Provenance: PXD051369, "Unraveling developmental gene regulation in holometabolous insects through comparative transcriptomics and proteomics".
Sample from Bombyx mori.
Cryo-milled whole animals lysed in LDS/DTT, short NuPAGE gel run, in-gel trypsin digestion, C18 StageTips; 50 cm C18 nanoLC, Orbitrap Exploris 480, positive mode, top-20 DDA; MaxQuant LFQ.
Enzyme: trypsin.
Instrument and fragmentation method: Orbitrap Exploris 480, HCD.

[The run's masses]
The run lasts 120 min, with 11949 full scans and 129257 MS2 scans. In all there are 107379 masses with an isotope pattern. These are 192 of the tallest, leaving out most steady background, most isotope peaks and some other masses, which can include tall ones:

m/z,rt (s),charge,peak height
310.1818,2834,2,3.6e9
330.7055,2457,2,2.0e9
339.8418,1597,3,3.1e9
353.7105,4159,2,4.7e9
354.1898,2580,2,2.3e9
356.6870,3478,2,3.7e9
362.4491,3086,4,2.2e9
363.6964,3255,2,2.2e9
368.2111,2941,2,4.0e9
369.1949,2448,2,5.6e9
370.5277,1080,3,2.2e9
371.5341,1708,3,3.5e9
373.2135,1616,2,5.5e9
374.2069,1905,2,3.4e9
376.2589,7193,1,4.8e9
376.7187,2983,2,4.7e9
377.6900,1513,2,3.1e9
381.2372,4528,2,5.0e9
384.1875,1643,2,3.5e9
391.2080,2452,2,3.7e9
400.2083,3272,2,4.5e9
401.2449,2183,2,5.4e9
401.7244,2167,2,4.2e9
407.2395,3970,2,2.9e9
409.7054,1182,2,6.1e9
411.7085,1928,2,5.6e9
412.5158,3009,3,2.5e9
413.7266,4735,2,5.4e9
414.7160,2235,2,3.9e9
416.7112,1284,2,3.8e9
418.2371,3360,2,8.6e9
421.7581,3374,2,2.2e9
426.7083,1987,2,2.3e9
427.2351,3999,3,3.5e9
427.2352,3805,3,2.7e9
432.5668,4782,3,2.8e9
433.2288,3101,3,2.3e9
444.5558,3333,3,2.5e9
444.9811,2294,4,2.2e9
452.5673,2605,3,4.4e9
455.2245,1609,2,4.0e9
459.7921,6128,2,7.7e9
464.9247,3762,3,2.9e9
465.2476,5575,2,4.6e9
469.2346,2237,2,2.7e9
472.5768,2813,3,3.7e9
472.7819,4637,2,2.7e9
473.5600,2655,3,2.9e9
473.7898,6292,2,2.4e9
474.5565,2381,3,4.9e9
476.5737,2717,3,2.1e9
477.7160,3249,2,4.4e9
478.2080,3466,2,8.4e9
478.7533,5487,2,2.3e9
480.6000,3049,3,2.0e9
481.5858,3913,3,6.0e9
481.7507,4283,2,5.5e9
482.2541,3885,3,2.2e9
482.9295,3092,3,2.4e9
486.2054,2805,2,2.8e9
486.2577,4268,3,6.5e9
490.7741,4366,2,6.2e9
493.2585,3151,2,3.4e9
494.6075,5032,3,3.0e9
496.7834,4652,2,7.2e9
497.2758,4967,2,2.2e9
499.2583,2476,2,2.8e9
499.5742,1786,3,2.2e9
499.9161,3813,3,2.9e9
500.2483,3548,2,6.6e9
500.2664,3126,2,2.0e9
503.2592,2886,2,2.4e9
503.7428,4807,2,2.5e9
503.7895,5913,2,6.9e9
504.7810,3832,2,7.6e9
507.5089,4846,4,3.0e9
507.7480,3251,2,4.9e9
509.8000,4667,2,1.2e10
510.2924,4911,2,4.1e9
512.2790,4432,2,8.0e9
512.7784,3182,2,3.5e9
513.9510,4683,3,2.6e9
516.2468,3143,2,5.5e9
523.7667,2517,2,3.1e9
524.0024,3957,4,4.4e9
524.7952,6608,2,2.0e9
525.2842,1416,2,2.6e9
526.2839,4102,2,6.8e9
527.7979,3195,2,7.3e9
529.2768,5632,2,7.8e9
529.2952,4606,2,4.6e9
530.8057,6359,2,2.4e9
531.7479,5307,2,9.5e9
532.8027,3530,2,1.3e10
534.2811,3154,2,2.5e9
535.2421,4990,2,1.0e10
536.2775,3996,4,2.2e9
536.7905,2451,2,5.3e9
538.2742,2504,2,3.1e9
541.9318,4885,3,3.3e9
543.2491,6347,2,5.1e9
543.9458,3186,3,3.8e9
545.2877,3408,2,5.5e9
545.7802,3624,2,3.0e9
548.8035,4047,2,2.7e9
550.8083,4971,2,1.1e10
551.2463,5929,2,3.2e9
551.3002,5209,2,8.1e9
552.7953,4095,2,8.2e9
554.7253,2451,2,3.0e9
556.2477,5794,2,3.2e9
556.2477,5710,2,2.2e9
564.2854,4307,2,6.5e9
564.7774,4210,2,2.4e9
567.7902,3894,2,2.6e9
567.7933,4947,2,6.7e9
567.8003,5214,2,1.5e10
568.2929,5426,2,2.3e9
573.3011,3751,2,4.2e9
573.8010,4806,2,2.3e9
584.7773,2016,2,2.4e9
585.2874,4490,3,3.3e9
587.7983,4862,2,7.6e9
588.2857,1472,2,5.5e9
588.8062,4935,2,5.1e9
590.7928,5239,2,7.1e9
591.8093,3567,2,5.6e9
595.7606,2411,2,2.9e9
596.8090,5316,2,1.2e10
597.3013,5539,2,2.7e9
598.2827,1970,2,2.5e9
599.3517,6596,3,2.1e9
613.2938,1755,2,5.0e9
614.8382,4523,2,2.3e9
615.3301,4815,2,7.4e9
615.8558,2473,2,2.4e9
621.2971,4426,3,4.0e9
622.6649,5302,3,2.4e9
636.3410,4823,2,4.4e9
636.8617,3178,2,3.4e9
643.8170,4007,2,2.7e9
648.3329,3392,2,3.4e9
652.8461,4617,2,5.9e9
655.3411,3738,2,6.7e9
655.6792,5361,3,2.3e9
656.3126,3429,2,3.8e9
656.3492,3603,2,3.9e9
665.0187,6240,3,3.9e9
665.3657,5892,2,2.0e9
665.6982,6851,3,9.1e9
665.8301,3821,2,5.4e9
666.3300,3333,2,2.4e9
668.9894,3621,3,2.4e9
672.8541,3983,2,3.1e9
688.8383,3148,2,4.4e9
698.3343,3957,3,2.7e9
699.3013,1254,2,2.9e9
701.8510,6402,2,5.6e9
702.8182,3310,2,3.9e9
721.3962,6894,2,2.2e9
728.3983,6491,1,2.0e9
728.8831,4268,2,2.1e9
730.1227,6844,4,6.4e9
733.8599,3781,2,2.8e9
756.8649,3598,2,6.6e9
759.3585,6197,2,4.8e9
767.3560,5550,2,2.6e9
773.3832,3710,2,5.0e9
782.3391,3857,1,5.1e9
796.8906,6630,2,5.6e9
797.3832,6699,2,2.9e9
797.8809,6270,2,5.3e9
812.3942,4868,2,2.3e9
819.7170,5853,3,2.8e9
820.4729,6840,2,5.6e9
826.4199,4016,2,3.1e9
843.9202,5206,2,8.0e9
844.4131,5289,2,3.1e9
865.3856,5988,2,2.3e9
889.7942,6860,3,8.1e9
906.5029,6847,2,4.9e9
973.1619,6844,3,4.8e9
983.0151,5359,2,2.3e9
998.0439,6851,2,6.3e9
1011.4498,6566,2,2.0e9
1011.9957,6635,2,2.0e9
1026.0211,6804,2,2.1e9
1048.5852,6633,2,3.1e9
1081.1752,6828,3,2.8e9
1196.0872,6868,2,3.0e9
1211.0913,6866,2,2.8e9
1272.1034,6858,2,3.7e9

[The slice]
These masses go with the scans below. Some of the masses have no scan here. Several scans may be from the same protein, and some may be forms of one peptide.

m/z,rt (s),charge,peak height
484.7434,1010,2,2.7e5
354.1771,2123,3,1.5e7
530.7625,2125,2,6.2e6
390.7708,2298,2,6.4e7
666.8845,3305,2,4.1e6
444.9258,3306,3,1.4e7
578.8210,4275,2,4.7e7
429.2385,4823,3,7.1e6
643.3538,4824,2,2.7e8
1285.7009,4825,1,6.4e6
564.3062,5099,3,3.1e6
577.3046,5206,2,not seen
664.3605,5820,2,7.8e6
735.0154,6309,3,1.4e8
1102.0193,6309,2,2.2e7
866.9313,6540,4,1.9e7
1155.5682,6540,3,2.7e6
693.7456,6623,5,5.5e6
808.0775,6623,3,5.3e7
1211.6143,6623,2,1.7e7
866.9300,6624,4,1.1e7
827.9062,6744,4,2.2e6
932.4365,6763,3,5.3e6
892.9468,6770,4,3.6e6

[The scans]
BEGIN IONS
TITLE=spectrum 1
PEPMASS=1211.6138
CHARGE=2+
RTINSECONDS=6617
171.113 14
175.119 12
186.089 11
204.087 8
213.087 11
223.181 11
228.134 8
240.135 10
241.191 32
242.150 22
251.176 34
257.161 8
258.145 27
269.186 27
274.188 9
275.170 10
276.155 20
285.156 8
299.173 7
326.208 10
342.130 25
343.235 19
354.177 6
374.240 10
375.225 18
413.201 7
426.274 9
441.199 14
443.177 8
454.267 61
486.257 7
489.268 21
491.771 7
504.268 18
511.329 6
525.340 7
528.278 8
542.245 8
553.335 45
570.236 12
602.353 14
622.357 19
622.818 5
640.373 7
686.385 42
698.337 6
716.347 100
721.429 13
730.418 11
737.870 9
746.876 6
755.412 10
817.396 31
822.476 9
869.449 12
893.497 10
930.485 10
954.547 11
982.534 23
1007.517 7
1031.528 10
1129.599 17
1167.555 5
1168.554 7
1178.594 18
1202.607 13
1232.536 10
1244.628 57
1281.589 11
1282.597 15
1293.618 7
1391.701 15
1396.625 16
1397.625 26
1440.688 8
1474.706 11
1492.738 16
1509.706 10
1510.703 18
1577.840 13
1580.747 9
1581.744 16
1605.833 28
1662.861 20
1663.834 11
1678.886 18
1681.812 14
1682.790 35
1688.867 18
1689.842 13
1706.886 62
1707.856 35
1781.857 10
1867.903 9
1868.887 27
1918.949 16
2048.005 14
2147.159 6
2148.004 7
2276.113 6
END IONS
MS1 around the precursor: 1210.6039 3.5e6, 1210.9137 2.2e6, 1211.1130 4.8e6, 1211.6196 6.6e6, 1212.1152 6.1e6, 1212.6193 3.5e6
Leading candidate: RLEENINIFDFTLTPDEVEK
Chance of being right: 0.99
Protein: 3DE-3beta-reductase (101735876, A0A1B2G267)
Annotated peaks: [(276.155, "y2"), (375.225, "y3"), (504.268, "y4"), (716.347, "y6"), (817.396, "y7"), (930.485, "y8"), (1031.528, "y9"), (1178.594, "y10"), (1293.618, "y11"), (1440.688, "y12"), (528.278, "b4"), (755.412, "b6"), (869.449, "b7"), (982.534, "b8"), (1129.599, "b9"), (1244.628, "b10"), (622.818, "b10^2+"), (1391.701, "b11"), (1492.738, "b12"), (746.876, "b12^2+"), (1605.833, "b13"), (1706.886, "b14"), (1918.949, "b16"), (2048.005, "b17"), (2276.113, "b19"), (258.145, "y2-H2O"), (486.257, "y4-H2O"), (698.337, "y6-H2O"), (737.870, "b12-H2O^2+"), (1688.867, "b14-H2O"), (1689.842, "b14-NH3"), (1577.840, "a13"), (1678.886, "a14"), (1202.607, "precursor-H2O^2+"), (342.130, "internal PDE"), (441.199, "internal PDEV"), (443.177, "internal TPDE")]

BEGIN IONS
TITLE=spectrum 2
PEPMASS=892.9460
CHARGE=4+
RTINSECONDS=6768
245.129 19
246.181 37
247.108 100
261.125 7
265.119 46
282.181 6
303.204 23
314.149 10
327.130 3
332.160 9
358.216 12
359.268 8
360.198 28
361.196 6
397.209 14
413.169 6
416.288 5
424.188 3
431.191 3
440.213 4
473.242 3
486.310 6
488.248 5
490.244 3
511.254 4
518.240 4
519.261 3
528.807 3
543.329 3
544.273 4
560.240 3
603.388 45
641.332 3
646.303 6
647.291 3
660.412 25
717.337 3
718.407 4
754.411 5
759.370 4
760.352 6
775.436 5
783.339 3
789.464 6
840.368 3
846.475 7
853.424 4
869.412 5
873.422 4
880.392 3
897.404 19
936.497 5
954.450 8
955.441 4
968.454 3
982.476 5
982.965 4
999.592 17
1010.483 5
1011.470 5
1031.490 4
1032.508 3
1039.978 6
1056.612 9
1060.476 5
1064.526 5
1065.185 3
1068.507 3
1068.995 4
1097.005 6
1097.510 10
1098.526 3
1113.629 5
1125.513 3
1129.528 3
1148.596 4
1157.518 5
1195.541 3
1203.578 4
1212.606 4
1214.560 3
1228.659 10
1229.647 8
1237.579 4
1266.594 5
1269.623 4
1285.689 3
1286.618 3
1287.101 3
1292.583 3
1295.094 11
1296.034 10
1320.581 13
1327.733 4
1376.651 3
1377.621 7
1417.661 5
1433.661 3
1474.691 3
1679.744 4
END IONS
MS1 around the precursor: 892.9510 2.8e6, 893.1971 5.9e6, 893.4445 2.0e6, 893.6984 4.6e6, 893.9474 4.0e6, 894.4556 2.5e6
Leading candidate: YTLPSFWQNHPYYPFDK(cam)VDNPIADPFIKV
Chance of being right: 0.30
Close rivals: YTLPSFWQNHPYYPFDKVDNPIADPFIK(cam)V, probability 0.05
Too few site-determining ions to place the modification firmly.
Protein: 3DE-3beta-reductase (101735876, A0A1B2G267), if the peptide is right
Annotated peaks (first sequence): [(246.181, "y2"), (359.268, "y3"), (603.388, "y5"), (718.407, "y6"), (789.464, "y7"), (999.592, "y9"), (1113.629, "y10"), (1228.659, "y11"), (1327.733, "y12"), (936.497, "y16^2+"), (1064.526, "y26^3+"), (265.119, "b2"), (247.108, "b2-H2O"), (360.198, "b3-H2O"), (544.273, "b5-H2O"), (1679.744, "b13-H2O"), (1417.661, "b23-NH3^2+"), (1474.691, "b24-H2O^2+"), (245.129, "internal PF"), (261.125, "internal PY"), (282.181, "internal PIA"), (314.149, "internal PSF-H2O"), (327.130, "internal DNP"), (332.160, "internal PSF"), (358.216, "internal PFI"), (397.209, "internal PIAD"), (424.188, "internal PYY"), (431.191, "internal ADPF"), (440.213, "internal DNPI"), (473.242, "internal DPFI"), (486.310, "internal PFIK"), (518.240, "internal PSFW"), (641.332, "internal PIADPF"), (646.303, "internal PSFWQ"), (759.370, "internal PFDK(cam)VD"), (783.339, "internal PYYPFD")]

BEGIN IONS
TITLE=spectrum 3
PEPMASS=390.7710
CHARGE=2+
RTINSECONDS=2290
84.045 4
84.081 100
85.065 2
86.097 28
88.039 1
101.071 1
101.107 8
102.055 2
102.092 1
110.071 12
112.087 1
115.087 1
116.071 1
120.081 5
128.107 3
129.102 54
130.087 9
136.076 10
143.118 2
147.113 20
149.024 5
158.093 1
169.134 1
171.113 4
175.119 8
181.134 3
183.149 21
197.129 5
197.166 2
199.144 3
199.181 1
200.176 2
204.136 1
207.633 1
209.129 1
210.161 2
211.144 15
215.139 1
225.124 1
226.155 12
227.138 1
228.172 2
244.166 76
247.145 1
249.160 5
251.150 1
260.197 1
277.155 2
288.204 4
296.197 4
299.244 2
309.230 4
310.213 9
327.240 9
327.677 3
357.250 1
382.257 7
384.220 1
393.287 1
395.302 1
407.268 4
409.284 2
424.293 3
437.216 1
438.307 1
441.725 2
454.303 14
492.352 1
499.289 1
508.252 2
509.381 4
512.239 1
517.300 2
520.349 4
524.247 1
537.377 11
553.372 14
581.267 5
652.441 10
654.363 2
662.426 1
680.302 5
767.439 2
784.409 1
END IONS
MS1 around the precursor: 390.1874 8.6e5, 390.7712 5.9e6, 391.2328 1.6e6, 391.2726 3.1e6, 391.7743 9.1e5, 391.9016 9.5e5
Leading candidate: KVVPIPK
Chance of being right: 0.99
Protein: 3DE-3beta-reductase (101735876, A0A1B2G267)
Annotated peaks: [(147.113, "y1"), (244.166, "y2"), (357.250, "y3"), (454.303, "y4"), (553.372, "y5"), (652.441, "y6"), (228.172, "b2"), (327.240, "b3"), (424.293, "b4"), (537.377, "b5"), (129.102, "y1-H2O"), (130.087, "y1-NH3"), (226.155, "y2-H2O"), (227.138, "y2-NH3"), (210.161, "b2-H2O"), (211.144, "b2-NH3"), (309.230, "b3-H2O"), (310.213, "b3-NH3"), (407.268, "b4-NH3"), (204.136, "b4-NH3^2+"), (520.349, "b5-NH3"), (101.107, "a1"), (200.176, "a2"), (299.244, "a3"), (509.381, "a5"), (382.257, "precursor-NH3^2+"), (169.134, "internal VP-CO"), (197.129, "internal VP"), (199.144, "internal VV"), (296.197, "internal VVP"), (409.284, "internal VVPI"), (84.081, "Imm-K-NH3"), (86.097, "Imm-L/I")]

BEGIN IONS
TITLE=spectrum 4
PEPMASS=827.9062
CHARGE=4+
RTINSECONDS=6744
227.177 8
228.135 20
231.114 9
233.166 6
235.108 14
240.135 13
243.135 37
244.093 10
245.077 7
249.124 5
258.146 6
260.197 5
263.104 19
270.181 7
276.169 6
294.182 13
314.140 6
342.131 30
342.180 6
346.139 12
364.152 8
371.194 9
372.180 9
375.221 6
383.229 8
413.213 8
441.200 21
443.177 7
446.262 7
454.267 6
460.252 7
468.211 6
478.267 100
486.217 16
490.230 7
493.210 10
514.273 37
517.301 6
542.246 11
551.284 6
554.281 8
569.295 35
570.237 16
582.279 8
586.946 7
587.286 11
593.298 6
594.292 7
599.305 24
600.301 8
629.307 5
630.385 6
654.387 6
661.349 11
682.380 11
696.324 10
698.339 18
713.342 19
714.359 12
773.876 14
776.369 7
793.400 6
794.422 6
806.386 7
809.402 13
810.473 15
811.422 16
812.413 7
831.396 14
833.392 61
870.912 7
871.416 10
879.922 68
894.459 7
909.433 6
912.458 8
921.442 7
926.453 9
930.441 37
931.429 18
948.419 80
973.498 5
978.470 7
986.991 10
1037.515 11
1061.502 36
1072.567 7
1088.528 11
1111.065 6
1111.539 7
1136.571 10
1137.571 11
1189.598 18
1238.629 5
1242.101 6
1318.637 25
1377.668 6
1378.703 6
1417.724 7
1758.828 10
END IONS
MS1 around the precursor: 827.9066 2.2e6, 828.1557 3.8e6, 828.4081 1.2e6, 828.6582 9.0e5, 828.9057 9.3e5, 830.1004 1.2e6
Leading candidate: LEENINIFDFTLTPDEVEKIN(deam)GFDTHTR
Chance of being right: 0.99
Protein: 3DE-3beta-reductase (101735876, A0A1B2G267)
Annotated peaks: [(276.169, "y2"), (514.273, "y4"), (629.307, "y5"), (776.369, "y6"), (833.392, "y7"), (948.419, "y8"), (1061.502, "y9"), (1189.598, "y10"), (1318.637, "y11"), (1417.724, "y12"), (773.876, "y13^2+"), (831.396, "y14^2+"), (1758.828, "y15"), (879.922, "y15^2+"), (586.946, "y15^3+"), (930.441, "y16^2+"), (986.991, "y17^2+"), (1037.515, "y18^2+"), (1242.101, "y21^2+"), (243.135, "b2"), (372.180, "b3"), (486.217, "b4"), (599.305, "b5"), (713.342, "b6"), (973.498, "b8"), (1088.528, "b9"), (1238.629, "b21^2+"), (249.124, "y4-NH3^2+"), (870.912, "y15-H2O^2+"), (871.416, "y15-NH3^2+"), (921.442, "y16-H2O^2+"), (978.470, "y17-NH3^2+"), (468.211, "b4-H2O"), (582.279, "b5-NH3"), (696.324, "b6-NH3"), (809.402, "b7-NH3"), (228.135, "internal NI"), (235.108, "internal FD-CO"), (240.135, "internal EK-H2O"), (244.093, "internal EN"), (245.077, "internal DE"), (258.146, "internal EK"), (263.104, "internal FD"), (342.131, "internal PDE"), (342.180, "internal NIN"), (346.139, "internal DFT-H2O"), (364.152, "internal DFT"), (441.200, "internal PDEV"), (443.177, "internal TPDE"), (490.230, "internal NIFD"), (698.339, "internal PDEVEK"), (587.286, "y15^3+ isotope")]

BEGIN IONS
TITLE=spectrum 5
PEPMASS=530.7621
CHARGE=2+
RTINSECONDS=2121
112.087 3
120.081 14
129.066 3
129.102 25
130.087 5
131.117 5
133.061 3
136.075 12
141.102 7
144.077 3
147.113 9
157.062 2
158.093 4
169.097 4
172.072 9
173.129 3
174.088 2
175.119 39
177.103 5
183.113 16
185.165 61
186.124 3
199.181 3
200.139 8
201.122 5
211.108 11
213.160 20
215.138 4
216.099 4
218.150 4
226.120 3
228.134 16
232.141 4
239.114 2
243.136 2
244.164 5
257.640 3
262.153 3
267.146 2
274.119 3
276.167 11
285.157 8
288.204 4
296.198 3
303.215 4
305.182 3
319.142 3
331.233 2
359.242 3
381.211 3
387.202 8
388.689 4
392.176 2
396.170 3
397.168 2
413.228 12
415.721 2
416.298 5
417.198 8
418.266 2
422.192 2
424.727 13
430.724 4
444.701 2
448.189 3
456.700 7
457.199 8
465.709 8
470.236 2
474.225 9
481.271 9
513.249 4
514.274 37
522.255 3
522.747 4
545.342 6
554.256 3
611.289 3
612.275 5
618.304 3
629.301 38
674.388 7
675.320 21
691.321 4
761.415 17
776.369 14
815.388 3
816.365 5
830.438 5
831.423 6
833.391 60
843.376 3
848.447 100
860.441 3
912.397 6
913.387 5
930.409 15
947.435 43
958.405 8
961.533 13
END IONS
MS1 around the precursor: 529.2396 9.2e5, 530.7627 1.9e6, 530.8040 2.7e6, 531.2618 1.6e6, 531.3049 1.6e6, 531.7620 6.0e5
Compared with scan 4, the neutral mass is about 2248.09 Da lighter. The peaks in common include scan 4's y2, y4, y5, y6 and y7.
Leading candidate: INGFDTHTR
Chance of being right: 0.99
Protein: 3DE-3beta-reductase (101735876, A0A1B2G267)
Annotated peaks: [(175.119, "y1"), (276.167, "y2"), (413.228, "y3"), (514.274, "y4"), (257.640, "y4^2+"), (629.301, "y5"), (776.369, "y6"), (388.689, "y6^2+"), (833.391, "y7"), (417.198, "y7^2+"), (947.435, "y8"), (474.225, "y8^2+"), (228.134, "b2"), (285.157, "b3"), (158.093, "y1-NH3"), (611.289, "y5-H2O"), (612.275, "y5-NH3"), (815.388, "y7-H2O"), (816.365, "y7-NH3"), (930.409, "y8-NH3"), (465.709, "y8-NH3^2+"), (211.108, "b2-NH3"), (267.146, "b3-H2O"), (200.139, "a2"), (522.255, "precursor-NH3^2+"), (144.077, "internal NG-CO"), (172.072, "internal NG"), (239.114, "internal TH"), (319.142, "internal NGF"), (112.087, "Imm-R-NH3"), (120.081, "Imm-F")]
Further peaks fit a co-eluting peptide: VLSSEELKR, 2+, precursor 530.80. Ions: b2 213.160, y2 303.215, y3 416.298, y4 545.342, y5 674.388, y6 761.415, y7 848.447, y8 961.533

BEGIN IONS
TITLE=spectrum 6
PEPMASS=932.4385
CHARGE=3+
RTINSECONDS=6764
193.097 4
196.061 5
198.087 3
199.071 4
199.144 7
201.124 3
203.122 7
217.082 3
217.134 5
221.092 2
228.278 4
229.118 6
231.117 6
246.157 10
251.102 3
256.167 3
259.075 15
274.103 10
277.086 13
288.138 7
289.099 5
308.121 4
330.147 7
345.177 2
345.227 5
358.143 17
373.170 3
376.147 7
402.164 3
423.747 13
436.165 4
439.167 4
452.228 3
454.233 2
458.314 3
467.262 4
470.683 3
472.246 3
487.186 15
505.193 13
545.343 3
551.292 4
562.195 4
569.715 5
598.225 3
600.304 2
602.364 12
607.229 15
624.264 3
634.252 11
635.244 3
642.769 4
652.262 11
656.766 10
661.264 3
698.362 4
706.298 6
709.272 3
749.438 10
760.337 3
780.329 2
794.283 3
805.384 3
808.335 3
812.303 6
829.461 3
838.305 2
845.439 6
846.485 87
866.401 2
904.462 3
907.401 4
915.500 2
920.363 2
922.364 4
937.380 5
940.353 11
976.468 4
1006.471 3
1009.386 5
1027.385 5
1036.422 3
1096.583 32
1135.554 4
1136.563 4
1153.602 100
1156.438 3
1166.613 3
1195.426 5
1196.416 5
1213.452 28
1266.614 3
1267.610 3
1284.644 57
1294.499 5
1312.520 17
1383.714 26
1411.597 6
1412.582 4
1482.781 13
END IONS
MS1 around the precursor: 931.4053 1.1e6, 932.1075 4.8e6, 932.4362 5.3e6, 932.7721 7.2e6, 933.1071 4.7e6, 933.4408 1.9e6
Leading candidate: EM(ox)VEFC(cam)QSEGVVVMGYSPFGSLVAR selected as M+1
Chance of being right: 0.99
Protein: 3DE-3beta-reductase (101735876, A0A1B2G267)
Annotated peaks: [(246.157, "y2"), (345.227, "y3"), (458.314, "y4"), (545.343, "y5"), (602.364, "y6"), (749.438, "y7"), (846.485, "y8"), (423.747, "y8^2+"), (467.262, "y9^2+"), (1096.583, "y10"), (1153.602, "y11"), (1284.644, "y12"), (1383.714, "y13"), (1482.781, "y14"), (277.086, "b2"), (505.193, "b4"), (652.262, "b5"), (812.303, "b6"), (940.353, "b7"), (1027.385, "b8"), (1156.438, "b9"), (1213.452, "b10"), (1312.520, "b11"), (1411.597, "b12"), (829.461, "y8-NH3"), (915.500, "y9-H2O"), (1267.610, "y12-NH3"), (259.075, "b2-H2O"), (358.143, "b3-H2O"), (487.186, "b4-H2O"), (634.252, "b5-H2O"), (794.283, "b6-H2O"), (1009.386, "b8-H2O"), (1196.416, "b10-NH3"), (1294.499, "b11-H2O"), (193.097, "internal GY-CO"), (199.071, "internal SE-H2O"), (199.144, "internal VV"), (201.124, "internal SL"), (203.122, "internal VM-CO"), (217.082, "internal SE"), (221.092, "internal GY"), (229.118, "internal VE"), (231.117, "internal VM"), (251.102, "internal YS"), (256.167, "internal GVV"), (274.103, "internal SEG"), (288.138, "internal VMG"), (289.099, "internal C(cam)Q"), (373.170, "internal SEGV"), (402.164, "internal QSEG"), (436.165, "internal FC(cam)Q"), (439.167, "internal MGYS")]

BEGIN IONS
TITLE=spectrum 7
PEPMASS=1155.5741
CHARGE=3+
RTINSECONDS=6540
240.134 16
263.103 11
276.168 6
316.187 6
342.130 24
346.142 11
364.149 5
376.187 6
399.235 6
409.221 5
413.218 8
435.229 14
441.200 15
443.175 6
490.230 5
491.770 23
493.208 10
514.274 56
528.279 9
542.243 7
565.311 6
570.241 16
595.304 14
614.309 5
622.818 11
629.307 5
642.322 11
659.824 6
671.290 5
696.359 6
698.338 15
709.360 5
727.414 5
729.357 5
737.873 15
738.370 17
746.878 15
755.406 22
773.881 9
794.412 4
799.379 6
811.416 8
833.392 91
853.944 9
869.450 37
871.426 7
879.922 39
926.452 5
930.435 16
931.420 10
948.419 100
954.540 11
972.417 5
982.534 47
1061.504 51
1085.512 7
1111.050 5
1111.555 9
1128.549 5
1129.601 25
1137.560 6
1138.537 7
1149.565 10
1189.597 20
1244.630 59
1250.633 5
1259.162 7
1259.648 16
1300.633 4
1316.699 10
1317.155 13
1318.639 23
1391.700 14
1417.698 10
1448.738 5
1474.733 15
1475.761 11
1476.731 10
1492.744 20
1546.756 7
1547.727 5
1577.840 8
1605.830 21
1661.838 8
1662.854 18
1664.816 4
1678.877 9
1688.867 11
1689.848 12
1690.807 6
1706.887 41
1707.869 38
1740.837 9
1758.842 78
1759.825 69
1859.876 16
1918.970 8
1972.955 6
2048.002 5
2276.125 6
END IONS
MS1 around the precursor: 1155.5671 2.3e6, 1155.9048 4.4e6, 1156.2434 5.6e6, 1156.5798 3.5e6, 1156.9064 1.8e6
Relative to scan 4, this peptide measures about 156.10 Da heavier. The peaks in common include scan 4's y9, y10, y11, y12, y13^2+, y15, y15^2+ and y16^2+. Moved by the same mass: scan 4's b2 to 399.235 (b3 here), b3 to 528.279 (b4 here), b4 to 642.322 (b5 here), b5 to 755.406 (b6 here), b6 to 869.450 (b7 here).
Leading candidate: RLEENINIFDFTLTPDEVEKIN(deam)GFDTHTR
Chance of being right: 0.99
Protein: 3DE-3beta-reductase (101735876, A0A1B2G267)
Annotated peaks: [(276.168, "y2"), (514.274, "y4"), (629.307, "y5"), (833.392, "y7"), (948.419, "y8"), (1061.504, "y9"), (1189.597, "y10"), (595.304, "y10^2+"), (1318.639, "y11"), (659.824, "y11^2+"), (1417.698, "y12"), (709.360, "y12^2+"), (1546.756, "y13"), (773.881, "y13^2+"), (1758.842, "y15"), (879.922, "y15^2+"), (1859.876, "y16"), (930.435, "y16^2+"), (1972.955, "y17"), (1111.050, "y19^2+"), (399.235, "b3"), (528.279, "b4"), (642.322, "b5"), (755.406, "b6"), (869.450, "b7"), (435.229, "b7^2+"), (982.534, "b8"), (491.770, "b8^2+"), (1129.601, "b9"), (565.311, "b9^2+"), (1244.630, "b10"), (622.818, "b10^2+"), (1391.700, "b11"), (696.359, "b11^2+"), (1492.744, "b12"), (746.878, "b12^2+"), (1605.830, "b13"), (1706.887, "b14"), (853.944, "b14^2+"), (1918.970, "b16"), (2048.002, "b17"), (2276.125, "b19"), (1259.162, "b21^2+"), (1300.633, "y11-H2O"), (1740.837, "y15-H2O"), (614.309, "b10-NH3^2+"), (1474.733, "b12-H2O"), (737.873, "b12-H2O^2+"), (794.412, "b13-H2O^2+"), (1688.867, "b14-H2O"), (1689.848, "b14-NH3"), (1250.633, "b21-NH3^2+"), (727.414, "a6"), (954.540, "a8"), (1577.840, "a13"), (1678.877, "a14"), (1149.565, "precursor-H2O^3+"), (263.103, "internal FD"), (316.187, "internal TLT"), (342.130, "internal PDE"), (346.142, "internal DFT-H2O"), (364.149, "internal DFT"), (376.187, "internal IFD"), (441.200, "internal PDEV"), (490.230, "internal NIFD"), (570.241, "internal PDEVE"), (698.338, "internal PDEVEK"), (738.370, "b12-H2O^2+ isotope"), (1111.555, "y19^2+ isotope")]

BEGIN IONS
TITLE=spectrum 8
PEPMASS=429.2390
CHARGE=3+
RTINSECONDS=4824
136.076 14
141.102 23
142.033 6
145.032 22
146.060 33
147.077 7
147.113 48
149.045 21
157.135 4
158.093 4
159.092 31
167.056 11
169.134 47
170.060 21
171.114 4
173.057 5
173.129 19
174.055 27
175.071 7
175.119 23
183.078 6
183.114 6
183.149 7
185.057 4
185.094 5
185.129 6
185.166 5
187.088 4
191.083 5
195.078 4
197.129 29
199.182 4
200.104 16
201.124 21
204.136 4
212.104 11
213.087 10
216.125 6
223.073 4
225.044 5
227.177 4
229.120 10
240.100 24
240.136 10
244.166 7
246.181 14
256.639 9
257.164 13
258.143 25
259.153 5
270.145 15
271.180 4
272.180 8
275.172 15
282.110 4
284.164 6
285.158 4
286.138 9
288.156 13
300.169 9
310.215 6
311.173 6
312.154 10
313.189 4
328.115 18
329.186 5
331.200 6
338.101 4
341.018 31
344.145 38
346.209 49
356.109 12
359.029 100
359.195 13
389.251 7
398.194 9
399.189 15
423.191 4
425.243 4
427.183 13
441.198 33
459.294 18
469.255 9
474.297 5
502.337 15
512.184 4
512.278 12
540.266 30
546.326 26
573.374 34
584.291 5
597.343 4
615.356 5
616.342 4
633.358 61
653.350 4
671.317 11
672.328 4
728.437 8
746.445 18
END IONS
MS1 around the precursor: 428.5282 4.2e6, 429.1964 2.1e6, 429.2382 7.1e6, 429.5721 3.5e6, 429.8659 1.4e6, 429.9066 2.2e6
Leading candidate: IDDPVLSSIAQK
Chance of being right: 0.99
Protein: 3DE-3beta-reductase (101735876, A0A1B2G267)
Annotated peaks: [(147.113, "y1"), (275.172, "y2"), (346.209, "y3"), (459.294, "y4"), (546.326, "y5"), (633.358, "y6"), (746.445, "y7"), (229.120, "b2"), (344.145, "b3"), (441.198, "b4"), (540.266, "b5"), (653.350, "b6"), (258.143, "y2-NH3"), (329.186, "y3-NH3"), (728.437, "y7-H2O"), (423.191, "b4-H2O"), (201.124, "a2"), (270.145, "internal LSS-H2O"), (288.156, "internal LSS"), (310.215, "internal PVL"), (312.154, "internal DPV"), (313.189, "internal IAQ"), (328.115, "internal DDP"), (359.195, "internal SSIA"), (425.243, "internal DPVL"), (427.183, "internal DDPV")]

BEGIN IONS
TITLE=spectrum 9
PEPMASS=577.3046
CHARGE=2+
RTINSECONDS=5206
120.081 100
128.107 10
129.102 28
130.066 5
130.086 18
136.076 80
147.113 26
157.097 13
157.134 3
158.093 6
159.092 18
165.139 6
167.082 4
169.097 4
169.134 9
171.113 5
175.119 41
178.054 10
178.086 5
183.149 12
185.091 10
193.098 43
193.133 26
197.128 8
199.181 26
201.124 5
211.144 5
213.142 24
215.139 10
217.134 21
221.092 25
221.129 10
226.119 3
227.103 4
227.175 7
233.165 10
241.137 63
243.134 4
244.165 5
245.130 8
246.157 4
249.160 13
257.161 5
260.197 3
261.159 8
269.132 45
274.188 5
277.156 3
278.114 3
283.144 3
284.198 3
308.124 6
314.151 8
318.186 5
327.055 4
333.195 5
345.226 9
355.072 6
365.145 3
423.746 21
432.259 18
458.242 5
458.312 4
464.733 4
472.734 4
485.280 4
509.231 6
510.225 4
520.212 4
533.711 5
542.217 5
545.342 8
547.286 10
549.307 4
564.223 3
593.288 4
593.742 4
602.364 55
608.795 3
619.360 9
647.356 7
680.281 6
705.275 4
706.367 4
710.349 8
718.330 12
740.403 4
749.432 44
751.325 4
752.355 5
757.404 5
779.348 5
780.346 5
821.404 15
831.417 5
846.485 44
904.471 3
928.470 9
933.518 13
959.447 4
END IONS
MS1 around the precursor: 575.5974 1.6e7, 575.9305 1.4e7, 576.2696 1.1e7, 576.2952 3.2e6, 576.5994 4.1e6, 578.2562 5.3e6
Leading candidate: GYSPFGSLVAR
Chance of being right: 0.99
Protein: 3DE-3beta-reductase (101735876, A0A1B2G267)
Annotated peaks: [(175.119, "y1"), (246.157, "y2"), (345.226, "y3"), (458.312, "y4"), (545.342, "y5"), (602.364, "y6"), (749.432, "y7"), (846.485, "y8"), (423.746, "y8^2+"), (933.518, "y9"), (221.092, "b2"), (308.124, "b3"), (158.093, "y1-NH3"), (193.098, "a2"), (157.097, "internal SP-CO"), (167.082, "internal SP-H2O"), (171.113, "internal VA"), (185.091, "internal SP"), (201.124, "internal SL"), (217.134, "internal PF-CO"), (245.130, "internal PF"), (284.198, "internal LVA"), (120.081, "Imm-F"), (136.076, "Imm-Y")]

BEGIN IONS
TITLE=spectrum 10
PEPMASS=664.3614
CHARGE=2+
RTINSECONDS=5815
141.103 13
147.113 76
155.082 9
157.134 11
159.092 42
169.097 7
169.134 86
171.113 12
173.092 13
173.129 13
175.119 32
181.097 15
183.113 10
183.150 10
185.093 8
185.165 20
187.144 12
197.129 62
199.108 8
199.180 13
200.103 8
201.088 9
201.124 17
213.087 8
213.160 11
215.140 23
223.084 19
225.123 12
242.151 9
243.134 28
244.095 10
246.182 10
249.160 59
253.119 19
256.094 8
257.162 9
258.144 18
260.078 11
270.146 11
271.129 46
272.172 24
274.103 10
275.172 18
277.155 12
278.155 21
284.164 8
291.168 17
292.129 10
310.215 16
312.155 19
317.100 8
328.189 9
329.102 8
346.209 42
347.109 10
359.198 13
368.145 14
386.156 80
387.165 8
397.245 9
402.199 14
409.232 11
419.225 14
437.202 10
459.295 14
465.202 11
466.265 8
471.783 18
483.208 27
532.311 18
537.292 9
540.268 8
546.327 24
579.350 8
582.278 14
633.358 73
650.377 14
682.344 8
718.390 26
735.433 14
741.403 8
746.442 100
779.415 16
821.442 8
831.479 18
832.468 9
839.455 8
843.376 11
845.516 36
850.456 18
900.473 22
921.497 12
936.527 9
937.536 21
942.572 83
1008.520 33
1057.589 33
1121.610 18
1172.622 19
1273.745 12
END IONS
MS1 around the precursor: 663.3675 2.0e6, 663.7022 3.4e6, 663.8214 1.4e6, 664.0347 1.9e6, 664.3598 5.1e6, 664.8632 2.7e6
Relative to scan 8, this peptide measures about 42.01 Da heavier. Recurring here: scan 8's y1, y2, y3, y4, y5, y6 and y7. Shifted by that mass: that scan's b2 to 271.129, b3 to 386.156, b4 to 483.208, b5 to 582.278.
Leading candidate: (ac)-IDDPVLSSIAQK
Chance of being right: 0.85
Protein: 3DE-3beta-reductase (101735876, A0A1B2G267)
Annotated peaks: [(147.113, "y1"), (275.172, "y2"), (346.209, "y3"), (459.295, "y4"), (546.327, "y5"), (633.358, "y6"), (746.442, "y7"), (845.516, "y8"), (942.572, "y9"), (471.783, "y9^2+"), (1057.589, "y10"), (1172.622, "y11"), (271.129, "b2"), (386.156, "b3"), (483.208, "b4"), (582.278, "b5"), (257.162, "y2-H2O"), (258.144, "y2-NH3"), (253.119, "b2-H2O"), (368.145, "b3-H2O"), (465.202, "b4-H2O"), (243.134, "a2"), (310.215, "internal PVL"), (312.155, "internal DPV"), (397.245, "internal PVLS")]

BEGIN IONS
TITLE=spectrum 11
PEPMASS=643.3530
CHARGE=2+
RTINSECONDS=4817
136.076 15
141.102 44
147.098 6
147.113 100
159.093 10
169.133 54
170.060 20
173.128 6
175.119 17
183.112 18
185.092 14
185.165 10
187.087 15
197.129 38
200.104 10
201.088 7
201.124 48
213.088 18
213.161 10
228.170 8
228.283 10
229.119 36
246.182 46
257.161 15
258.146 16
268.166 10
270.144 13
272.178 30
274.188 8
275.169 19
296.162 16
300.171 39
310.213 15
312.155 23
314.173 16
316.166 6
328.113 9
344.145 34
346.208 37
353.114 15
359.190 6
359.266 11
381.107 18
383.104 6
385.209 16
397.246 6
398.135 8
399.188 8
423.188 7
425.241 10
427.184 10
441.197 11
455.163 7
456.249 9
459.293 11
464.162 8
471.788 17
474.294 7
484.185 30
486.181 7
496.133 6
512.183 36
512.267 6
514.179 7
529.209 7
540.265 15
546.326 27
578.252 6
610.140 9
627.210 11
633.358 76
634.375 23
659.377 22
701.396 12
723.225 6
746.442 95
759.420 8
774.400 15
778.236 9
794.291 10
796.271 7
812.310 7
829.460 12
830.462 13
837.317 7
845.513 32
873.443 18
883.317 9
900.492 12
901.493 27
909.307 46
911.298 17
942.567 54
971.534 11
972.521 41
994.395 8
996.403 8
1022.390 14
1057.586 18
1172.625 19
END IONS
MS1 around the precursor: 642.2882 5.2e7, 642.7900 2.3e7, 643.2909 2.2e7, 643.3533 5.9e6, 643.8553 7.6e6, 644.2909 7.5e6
The same neutral mass as scan 8, in a different charge state and at about the same time. The peaks in common include that scan's b5, y1, y2, y3, y4, y5, y6 and y7.
Leading candidate: IDDPVLSSIAQK
Chance of being right: 0.99
Protein: 3DE-3beta-reductase (101735876, A0A1B2G267)
Annotated peaks: [(147.113, "y1"), (275.169, "y2"), (346.208, "y3"), (459.293, "y4"), (546.326, "y5"), (633.358, "y6"), (746.442, "y7"), (845.513, "y8"), (942.567, "y9"), (471.788, "y9^2+"), (1057.586, "y10"), (1172.625, "y11"), (229.119, "b2"), (344.145, "b3"), (441.197, "b4"), (540.265, "b5"), (257.161, "y2-H2O"), (258.146, "y2-NH3"), (423.188, "b4-H2O"), (201.124, "a2"), (310.213, "internal PVL"), (312.155, "internal DPV"), (328.113, "internal DDP"), (359.190, "internal SSIA"), (397.246, "internal PVLS"), (425.241, "internal DPVL"), (427.184, "internal DDPV")]

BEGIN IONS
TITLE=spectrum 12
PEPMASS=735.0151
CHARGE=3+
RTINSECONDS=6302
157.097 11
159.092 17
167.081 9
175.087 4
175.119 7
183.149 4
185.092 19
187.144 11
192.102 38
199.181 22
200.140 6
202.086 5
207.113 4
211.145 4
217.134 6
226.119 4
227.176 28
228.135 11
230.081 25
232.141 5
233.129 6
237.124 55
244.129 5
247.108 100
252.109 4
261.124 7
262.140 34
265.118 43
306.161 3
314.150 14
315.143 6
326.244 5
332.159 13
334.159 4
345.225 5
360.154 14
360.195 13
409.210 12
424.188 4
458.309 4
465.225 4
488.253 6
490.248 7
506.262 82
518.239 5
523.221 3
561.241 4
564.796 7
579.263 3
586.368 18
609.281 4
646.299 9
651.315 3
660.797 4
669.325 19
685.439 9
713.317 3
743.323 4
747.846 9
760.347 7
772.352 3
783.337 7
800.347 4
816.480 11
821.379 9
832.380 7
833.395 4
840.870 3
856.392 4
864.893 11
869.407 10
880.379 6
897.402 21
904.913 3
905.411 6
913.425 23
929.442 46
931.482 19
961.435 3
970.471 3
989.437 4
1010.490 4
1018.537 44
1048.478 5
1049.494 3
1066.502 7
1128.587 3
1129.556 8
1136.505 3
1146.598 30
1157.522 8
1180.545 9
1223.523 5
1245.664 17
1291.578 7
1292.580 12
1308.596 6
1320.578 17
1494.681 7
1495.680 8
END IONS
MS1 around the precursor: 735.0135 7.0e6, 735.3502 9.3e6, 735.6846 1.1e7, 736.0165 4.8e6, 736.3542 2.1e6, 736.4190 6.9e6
Leading candidate: YTLPSFWQNHPYYPFDK
Chance of being right: 0.99
Protein: 3DE-3beta-reductase (101735876, A0A1B2G267)
Annotated peaks: [(262.140, "y2"), (409.210, "y3"), (506.262, "y4"), (669.325, "y5"), (929.442, "y7"), (465.225, "y7^2+"), (1066.502, "y8"), (1180.545, "y9"), (1308.596, "y10"), (1494.681, "y11"), (747.846, "y11^2+"), (821.379, "y12^2+"), (864.893, "y13^2+"), (913.425, "y14^2+"), (609.281, "y14^3+"), (265.118, "b2"), (244.129, "y2-H2O"), (488.253, "y4-H2O"), (651.315, "y5-H2O"), (1291.578, "y10-NH3"), (904.913, "y14-NH3^2+"), (247.108, "b2-H2O"), (360.195, "b3-H2O"), (237.124, "a2"), (157.097, "internal PS-CO"), (167.081, "internal PS-H2O"), (183.149, "internal LP-CO"), (185.092, "internal PS"), (211.145, "internal LP"), (233.129, "internal PY-CO"), (252.109, "internal NH"), (261.124, "internal PY"), (314.150, "internal PSF-H2O"), (315.143, "internal WQ"), (332.159, "internal PSF"), (360.154, "internal PFD"), (424.188, "internal PYY"), (518.239, "internal PSFW"), (523.221, "internal YPFD"), (646.299, "internal PSFWQ"), (760.347, "internal PSFWQN"), (783.337, "internal PYYPFD"), (159.092, "Imm-W"), (905.411, "y14-NH3^2+ isotope"), (1495.680, "y11 isotope")]

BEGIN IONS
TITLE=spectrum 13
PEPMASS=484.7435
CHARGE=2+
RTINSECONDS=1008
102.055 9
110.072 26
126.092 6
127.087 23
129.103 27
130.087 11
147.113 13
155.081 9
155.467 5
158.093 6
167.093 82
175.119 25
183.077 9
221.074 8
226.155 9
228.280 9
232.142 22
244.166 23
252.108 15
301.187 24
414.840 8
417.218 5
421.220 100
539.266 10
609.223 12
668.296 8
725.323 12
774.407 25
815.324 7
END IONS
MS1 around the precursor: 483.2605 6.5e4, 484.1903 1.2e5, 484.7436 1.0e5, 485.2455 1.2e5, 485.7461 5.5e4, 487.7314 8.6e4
Leading candidate: H(cam)GSTVEGPK
Chance of being right: 0.80
Close rivals: (cam)-HGSTVEGPK, probability 0.10
Too few site-determining ions to place the modification firmly.
Protein: 3DE-3beta-reductase (101735876, A0A1B2G267)
Annotated peaks (first sequence): [(147.113, "y1"), (244.166, "y2"), (301.187, "y3"), (774.407, "y8"), (252.108, "b2"), (539.266, "b5"), (668.296, "b6"), (725.323, "b7"), (129.103, "y1-H2O"), (130.087, "y1-NH3"), (226.155, "y2-H2O"), (167.093, "a1"), (127.087, "internal GP-CO"), (155.081, "internal GP"), (102.055, "Imm-E"), (110.072, "Imm-H")]

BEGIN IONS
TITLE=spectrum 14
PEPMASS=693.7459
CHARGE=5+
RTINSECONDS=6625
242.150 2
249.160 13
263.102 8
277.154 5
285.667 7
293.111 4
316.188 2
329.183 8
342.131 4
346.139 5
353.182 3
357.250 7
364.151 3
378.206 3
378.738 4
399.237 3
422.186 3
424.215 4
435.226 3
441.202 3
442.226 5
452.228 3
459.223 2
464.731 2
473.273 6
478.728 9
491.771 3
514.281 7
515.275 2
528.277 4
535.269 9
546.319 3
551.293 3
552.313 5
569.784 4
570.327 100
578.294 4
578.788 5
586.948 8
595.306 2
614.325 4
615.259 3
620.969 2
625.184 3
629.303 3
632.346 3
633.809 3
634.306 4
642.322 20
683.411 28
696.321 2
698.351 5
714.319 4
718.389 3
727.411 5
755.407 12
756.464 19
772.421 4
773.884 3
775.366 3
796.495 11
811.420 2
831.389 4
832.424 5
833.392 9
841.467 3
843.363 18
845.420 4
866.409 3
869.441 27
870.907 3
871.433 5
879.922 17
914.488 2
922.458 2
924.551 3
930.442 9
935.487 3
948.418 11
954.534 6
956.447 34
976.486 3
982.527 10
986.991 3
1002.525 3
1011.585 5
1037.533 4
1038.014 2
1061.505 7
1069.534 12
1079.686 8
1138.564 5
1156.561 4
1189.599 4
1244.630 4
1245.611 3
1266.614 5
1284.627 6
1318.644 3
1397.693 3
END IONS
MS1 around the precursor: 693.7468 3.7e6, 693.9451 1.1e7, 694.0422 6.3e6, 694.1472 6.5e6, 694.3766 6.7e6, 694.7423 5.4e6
The same neutral mass as scan 7, at another charge. The peaks in common include scan 7's y8, y9, y10, y10^2+, y11, y13^2+, y15^2+ and y16^2+.
Leading candidate: RLEENINIFDFTLTPDEVEKIN(deam)GFDTHTR
Chance of being right: 0.99
Protein: 3DE-3beta-reductase (101735876, A0A1B2G267)
Annotated peaks: [(514.281, "y4"), (629.303, "y5"), (833.392, "y7"), (948.418, "y8"), (1061.505, "y9"), (1189.599, "y10"), (595.306, "y10^2+"), (1318.644, "y11"), (773.884, "y13^2+"), (831.389, "y14^2+"), (879.922, "y15^2+"), (586.948, "y15^3+"), (930.442, "y16^2+"), (986.991, "y17^2+"), (399.237, "b3"), (528.277, "b4"), (642.322, "b5"), (755.407, "b6"), (378.206, "b6^2+"), (869.441, "b7"), (435.226, "b7^2+"), (982.527, "b8"), (491.771, "b8^2+"), (1244.630, "b10"), (1138.564, "b19^2+"), (870.907, "y15-H2O^2+"), (845.420, "b14-NH3^2+"), (614.325, "a5"), (727.411, "a6"), (954.534, "a8"), (316.188, "internal TLT"), (342.131, "internal PDE"), (346.139, "internal DFT-H2O"), (364.151, "internal DFT"), (441.202, "internal PDEV")]

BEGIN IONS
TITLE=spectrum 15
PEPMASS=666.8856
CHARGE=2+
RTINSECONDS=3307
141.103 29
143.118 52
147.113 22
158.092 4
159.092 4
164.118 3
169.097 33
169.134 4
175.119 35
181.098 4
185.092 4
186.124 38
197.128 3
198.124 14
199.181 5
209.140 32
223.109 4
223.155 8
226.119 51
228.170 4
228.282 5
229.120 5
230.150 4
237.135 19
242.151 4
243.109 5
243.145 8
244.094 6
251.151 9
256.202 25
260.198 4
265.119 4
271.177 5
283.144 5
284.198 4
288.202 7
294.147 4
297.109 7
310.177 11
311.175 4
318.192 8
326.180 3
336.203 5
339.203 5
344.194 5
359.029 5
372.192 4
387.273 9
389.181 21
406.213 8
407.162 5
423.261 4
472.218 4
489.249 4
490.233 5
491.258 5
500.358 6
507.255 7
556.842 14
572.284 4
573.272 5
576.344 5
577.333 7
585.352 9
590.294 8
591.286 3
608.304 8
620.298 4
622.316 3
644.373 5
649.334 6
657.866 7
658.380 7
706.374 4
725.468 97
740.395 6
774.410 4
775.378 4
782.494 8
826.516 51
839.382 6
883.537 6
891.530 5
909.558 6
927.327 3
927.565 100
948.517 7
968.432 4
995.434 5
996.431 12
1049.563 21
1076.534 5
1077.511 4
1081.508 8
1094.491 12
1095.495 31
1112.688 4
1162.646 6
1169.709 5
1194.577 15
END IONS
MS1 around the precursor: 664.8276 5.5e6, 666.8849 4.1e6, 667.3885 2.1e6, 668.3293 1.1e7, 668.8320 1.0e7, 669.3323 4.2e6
Leading candidate: YGK(cam)TTPQIVLR
Chance of being right: 0.90
Protein: 3DE-3beta-reductase (101735876, A0A1B2G267)
Annotated peaks: [(175.119, "y1"), (288.202, "y2"), (387.273, "y3"), (500.358, "y4"), (725.468, "y6"), (826.516, "y7"), (927.565, "y8"), (1112.688, "y9"), (556.842, "y9^2+"), (1169.709, "y10"), (585.352, "y10^2+"), (406.213, "b3"), (507.255, "b4"), (608.304, "b5"), (158.092, "y1-NH3"), (271.177, "y2-NH3"), (909.558, "y8-H2O"), (576.344, "y10-H2O^2+"), (389.181, "b3-NH3"), (489.249, "b4-H2O"), (490.233, "b4-NH3"), (590.294, "b5-H2O"), (591.286, "b5-NH3"), (658.380, "precursor-NH3^2+"), (339.203, "internal PQI"), (344.194, "internal GK(cam)T")]

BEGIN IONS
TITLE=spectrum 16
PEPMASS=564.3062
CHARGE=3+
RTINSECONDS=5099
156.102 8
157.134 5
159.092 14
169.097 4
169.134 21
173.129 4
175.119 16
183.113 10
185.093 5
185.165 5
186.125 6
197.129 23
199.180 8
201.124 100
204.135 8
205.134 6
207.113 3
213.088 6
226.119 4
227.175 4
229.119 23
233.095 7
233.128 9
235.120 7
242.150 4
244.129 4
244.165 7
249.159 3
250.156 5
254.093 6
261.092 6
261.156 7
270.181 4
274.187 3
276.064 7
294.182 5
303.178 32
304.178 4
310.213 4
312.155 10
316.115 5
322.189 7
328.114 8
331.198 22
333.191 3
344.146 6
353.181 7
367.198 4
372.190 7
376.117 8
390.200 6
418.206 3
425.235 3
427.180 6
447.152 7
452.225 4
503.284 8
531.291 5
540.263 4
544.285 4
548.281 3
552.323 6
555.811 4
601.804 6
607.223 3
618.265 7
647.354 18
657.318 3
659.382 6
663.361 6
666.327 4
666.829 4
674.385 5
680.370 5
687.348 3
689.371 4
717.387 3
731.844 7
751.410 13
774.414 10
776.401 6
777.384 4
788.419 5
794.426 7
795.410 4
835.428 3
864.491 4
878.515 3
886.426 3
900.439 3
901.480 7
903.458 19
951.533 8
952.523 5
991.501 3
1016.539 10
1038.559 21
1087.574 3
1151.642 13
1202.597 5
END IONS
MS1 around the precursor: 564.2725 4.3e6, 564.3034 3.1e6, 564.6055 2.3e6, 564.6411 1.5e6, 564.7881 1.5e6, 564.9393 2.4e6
Compared with scan 8, this peptide measures about 405.20 Da heavier. Recurring here: that scan's b2, b3 and b5. Shifted by that mass: scan 8's y1 to 552.323 (y4 here), y2 to 680.370 (y5 here), y3 to 751.410 (y6 here), y4 to 864.491 (y7 here), y5 to 951.533 (y8 here).
Leading candidate: IDDPVLSSIAQK(cam)YGK
Chance of being right: 0.70
Protein: 3DE-3beta-reductase (101735876, A0A1B2G267), if the peptide is right
Annotated peaks: [(204.135, "y2"), (367.198, "y3"), (552.323, "y4"), (680.370, "y5"), (751.410, "y6"), (864.491, "y7"), (951.533, "y8"), (1038.559, "y9"), (1151.642, "y10"), (674.385, "y12^2+"), (229.119, "b2"), (344.146, "b3"), (540.263, "b5"), (186.125, "y2-H2O"), (201.124, "a2"), (310.213, "internal PVL"), (312.155, "internal DPV"), (328.114, "internal DDP"), (427.180, "internal DDPV"), (548.281, "internal AQK(cam)Y")]

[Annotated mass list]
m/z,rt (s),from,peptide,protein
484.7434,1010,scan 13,H(cam)GSTVEGPK (site uncertain),3DE-3beta-reductase (A0A1B2G267)
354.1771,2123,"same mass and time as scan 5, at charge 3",INGFDTHTR,3DE-3beta-reductase (A0A1B2G267)
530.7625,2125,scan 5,INGFDTHTR,3DE-3beta-reductase (A0A1B2G267)
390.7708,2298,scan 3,KVVPIPK,3DE-3beta-reductase (A0A1B2G267)
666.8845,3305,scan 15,YGK(cam)TTPQIVLR,3DE-3beta-reductase (A0A1B2G267)
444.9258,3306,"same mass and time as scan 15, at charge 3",YGK(cam)TTPQIVLR,3DE-3beta-reductase (A0A1B2G267)
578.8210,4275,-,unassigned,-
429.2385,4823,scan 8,IDDPVLSSIAQK,3DE-3beta-reductase (A0A1B2G267)
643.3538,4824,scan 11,IDDPVLSSIAQK,3DE-3beta-reductase (A0A1B2G267)
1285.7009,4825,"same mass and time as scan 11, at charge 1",IDDPVLSSIAQK,3DE-3beta-reductase (A0A1B2G267)
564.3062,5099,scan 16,IDDPVLSSIAQK(cam)YGK (uncertain),"3DE-3beta-reductase (A0A1B2G267), if the peptide is right"
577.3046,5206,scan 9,GYSPFGSLVAR,3DE-3beta-reductase (A0A1B2G267)
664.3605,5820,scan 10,(ac)-IDDPVLSSIAQK,3DE-3beta-reductase (A0A1B2G267)
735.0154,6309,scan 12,YTLPSFWQNHPYYPFDK,3DE-3beta-reductase (A0A1B2G267)
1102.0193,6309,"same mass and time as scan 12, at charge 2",YTLPSFWQNHPYYPFDK,3DE-3beta-reductase (A0A1B2G267)
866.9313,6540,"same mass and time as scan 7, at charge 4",RLEENINIFDFTLTPDEVEKIN(deam)GFDTHTR,3DE-3beta-reductase (A0A1B2G267)
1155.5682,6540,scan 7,RLEENINIFDFTLTPDEVEKIN(deam)GFDTHTR,3DE-3beta-reductase (A0A1B2G267)
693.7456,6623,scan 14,RLEENINIFDFTLTPDEVEKIN(deam)GFDTHTR,3DE-3beta-reductase (A0A1B2G267)
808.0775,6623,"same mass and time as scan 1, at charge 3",RLEENINIFDFTLTPDEVEK,3DE-3beta-reductase (A0A1B2G267)
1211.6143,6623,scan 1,RLEENINIFDFTLTPDEVEK,3DE-3beta-reductase (A0A1B2G267)
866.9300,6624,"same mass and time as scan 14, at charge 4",RLEENINIFDFTLTPDEVEKIN(deam)GFDTHTR,3DE-3beta-reductase (A0A1B2G267)
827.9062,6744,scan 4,LEENINIFDFTLTPDEVEKIN(deam)GFDTHTR,3DE-3beta-reductase (A0A1B2G267)
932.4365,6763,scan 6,EM(ox)VEFC(cam)QSEGVVVMGYSPFGSLVAR selected as M+1,3DE-3beta-reductase (A0A1B2G267)
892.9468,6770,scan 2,YTLPSFWQNHPYYPFDK(cam)VDNPIADPFIKV (only a guess),"3DE-3beta-reductase (A0A1B2G267), if the peptide is right"

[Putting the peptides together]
- Scans 1, 3, 4, 5, 6, 7, 8, 9, 10, 11, 12, 13, 14 and 15: 11 peptides of 3DE-3beta-reductase (101735876, A0A1B2G267). These scans cover residues 212-268, 274-280 and 286-331 of its 343 residues. Scans 2 and 16 may belong here too.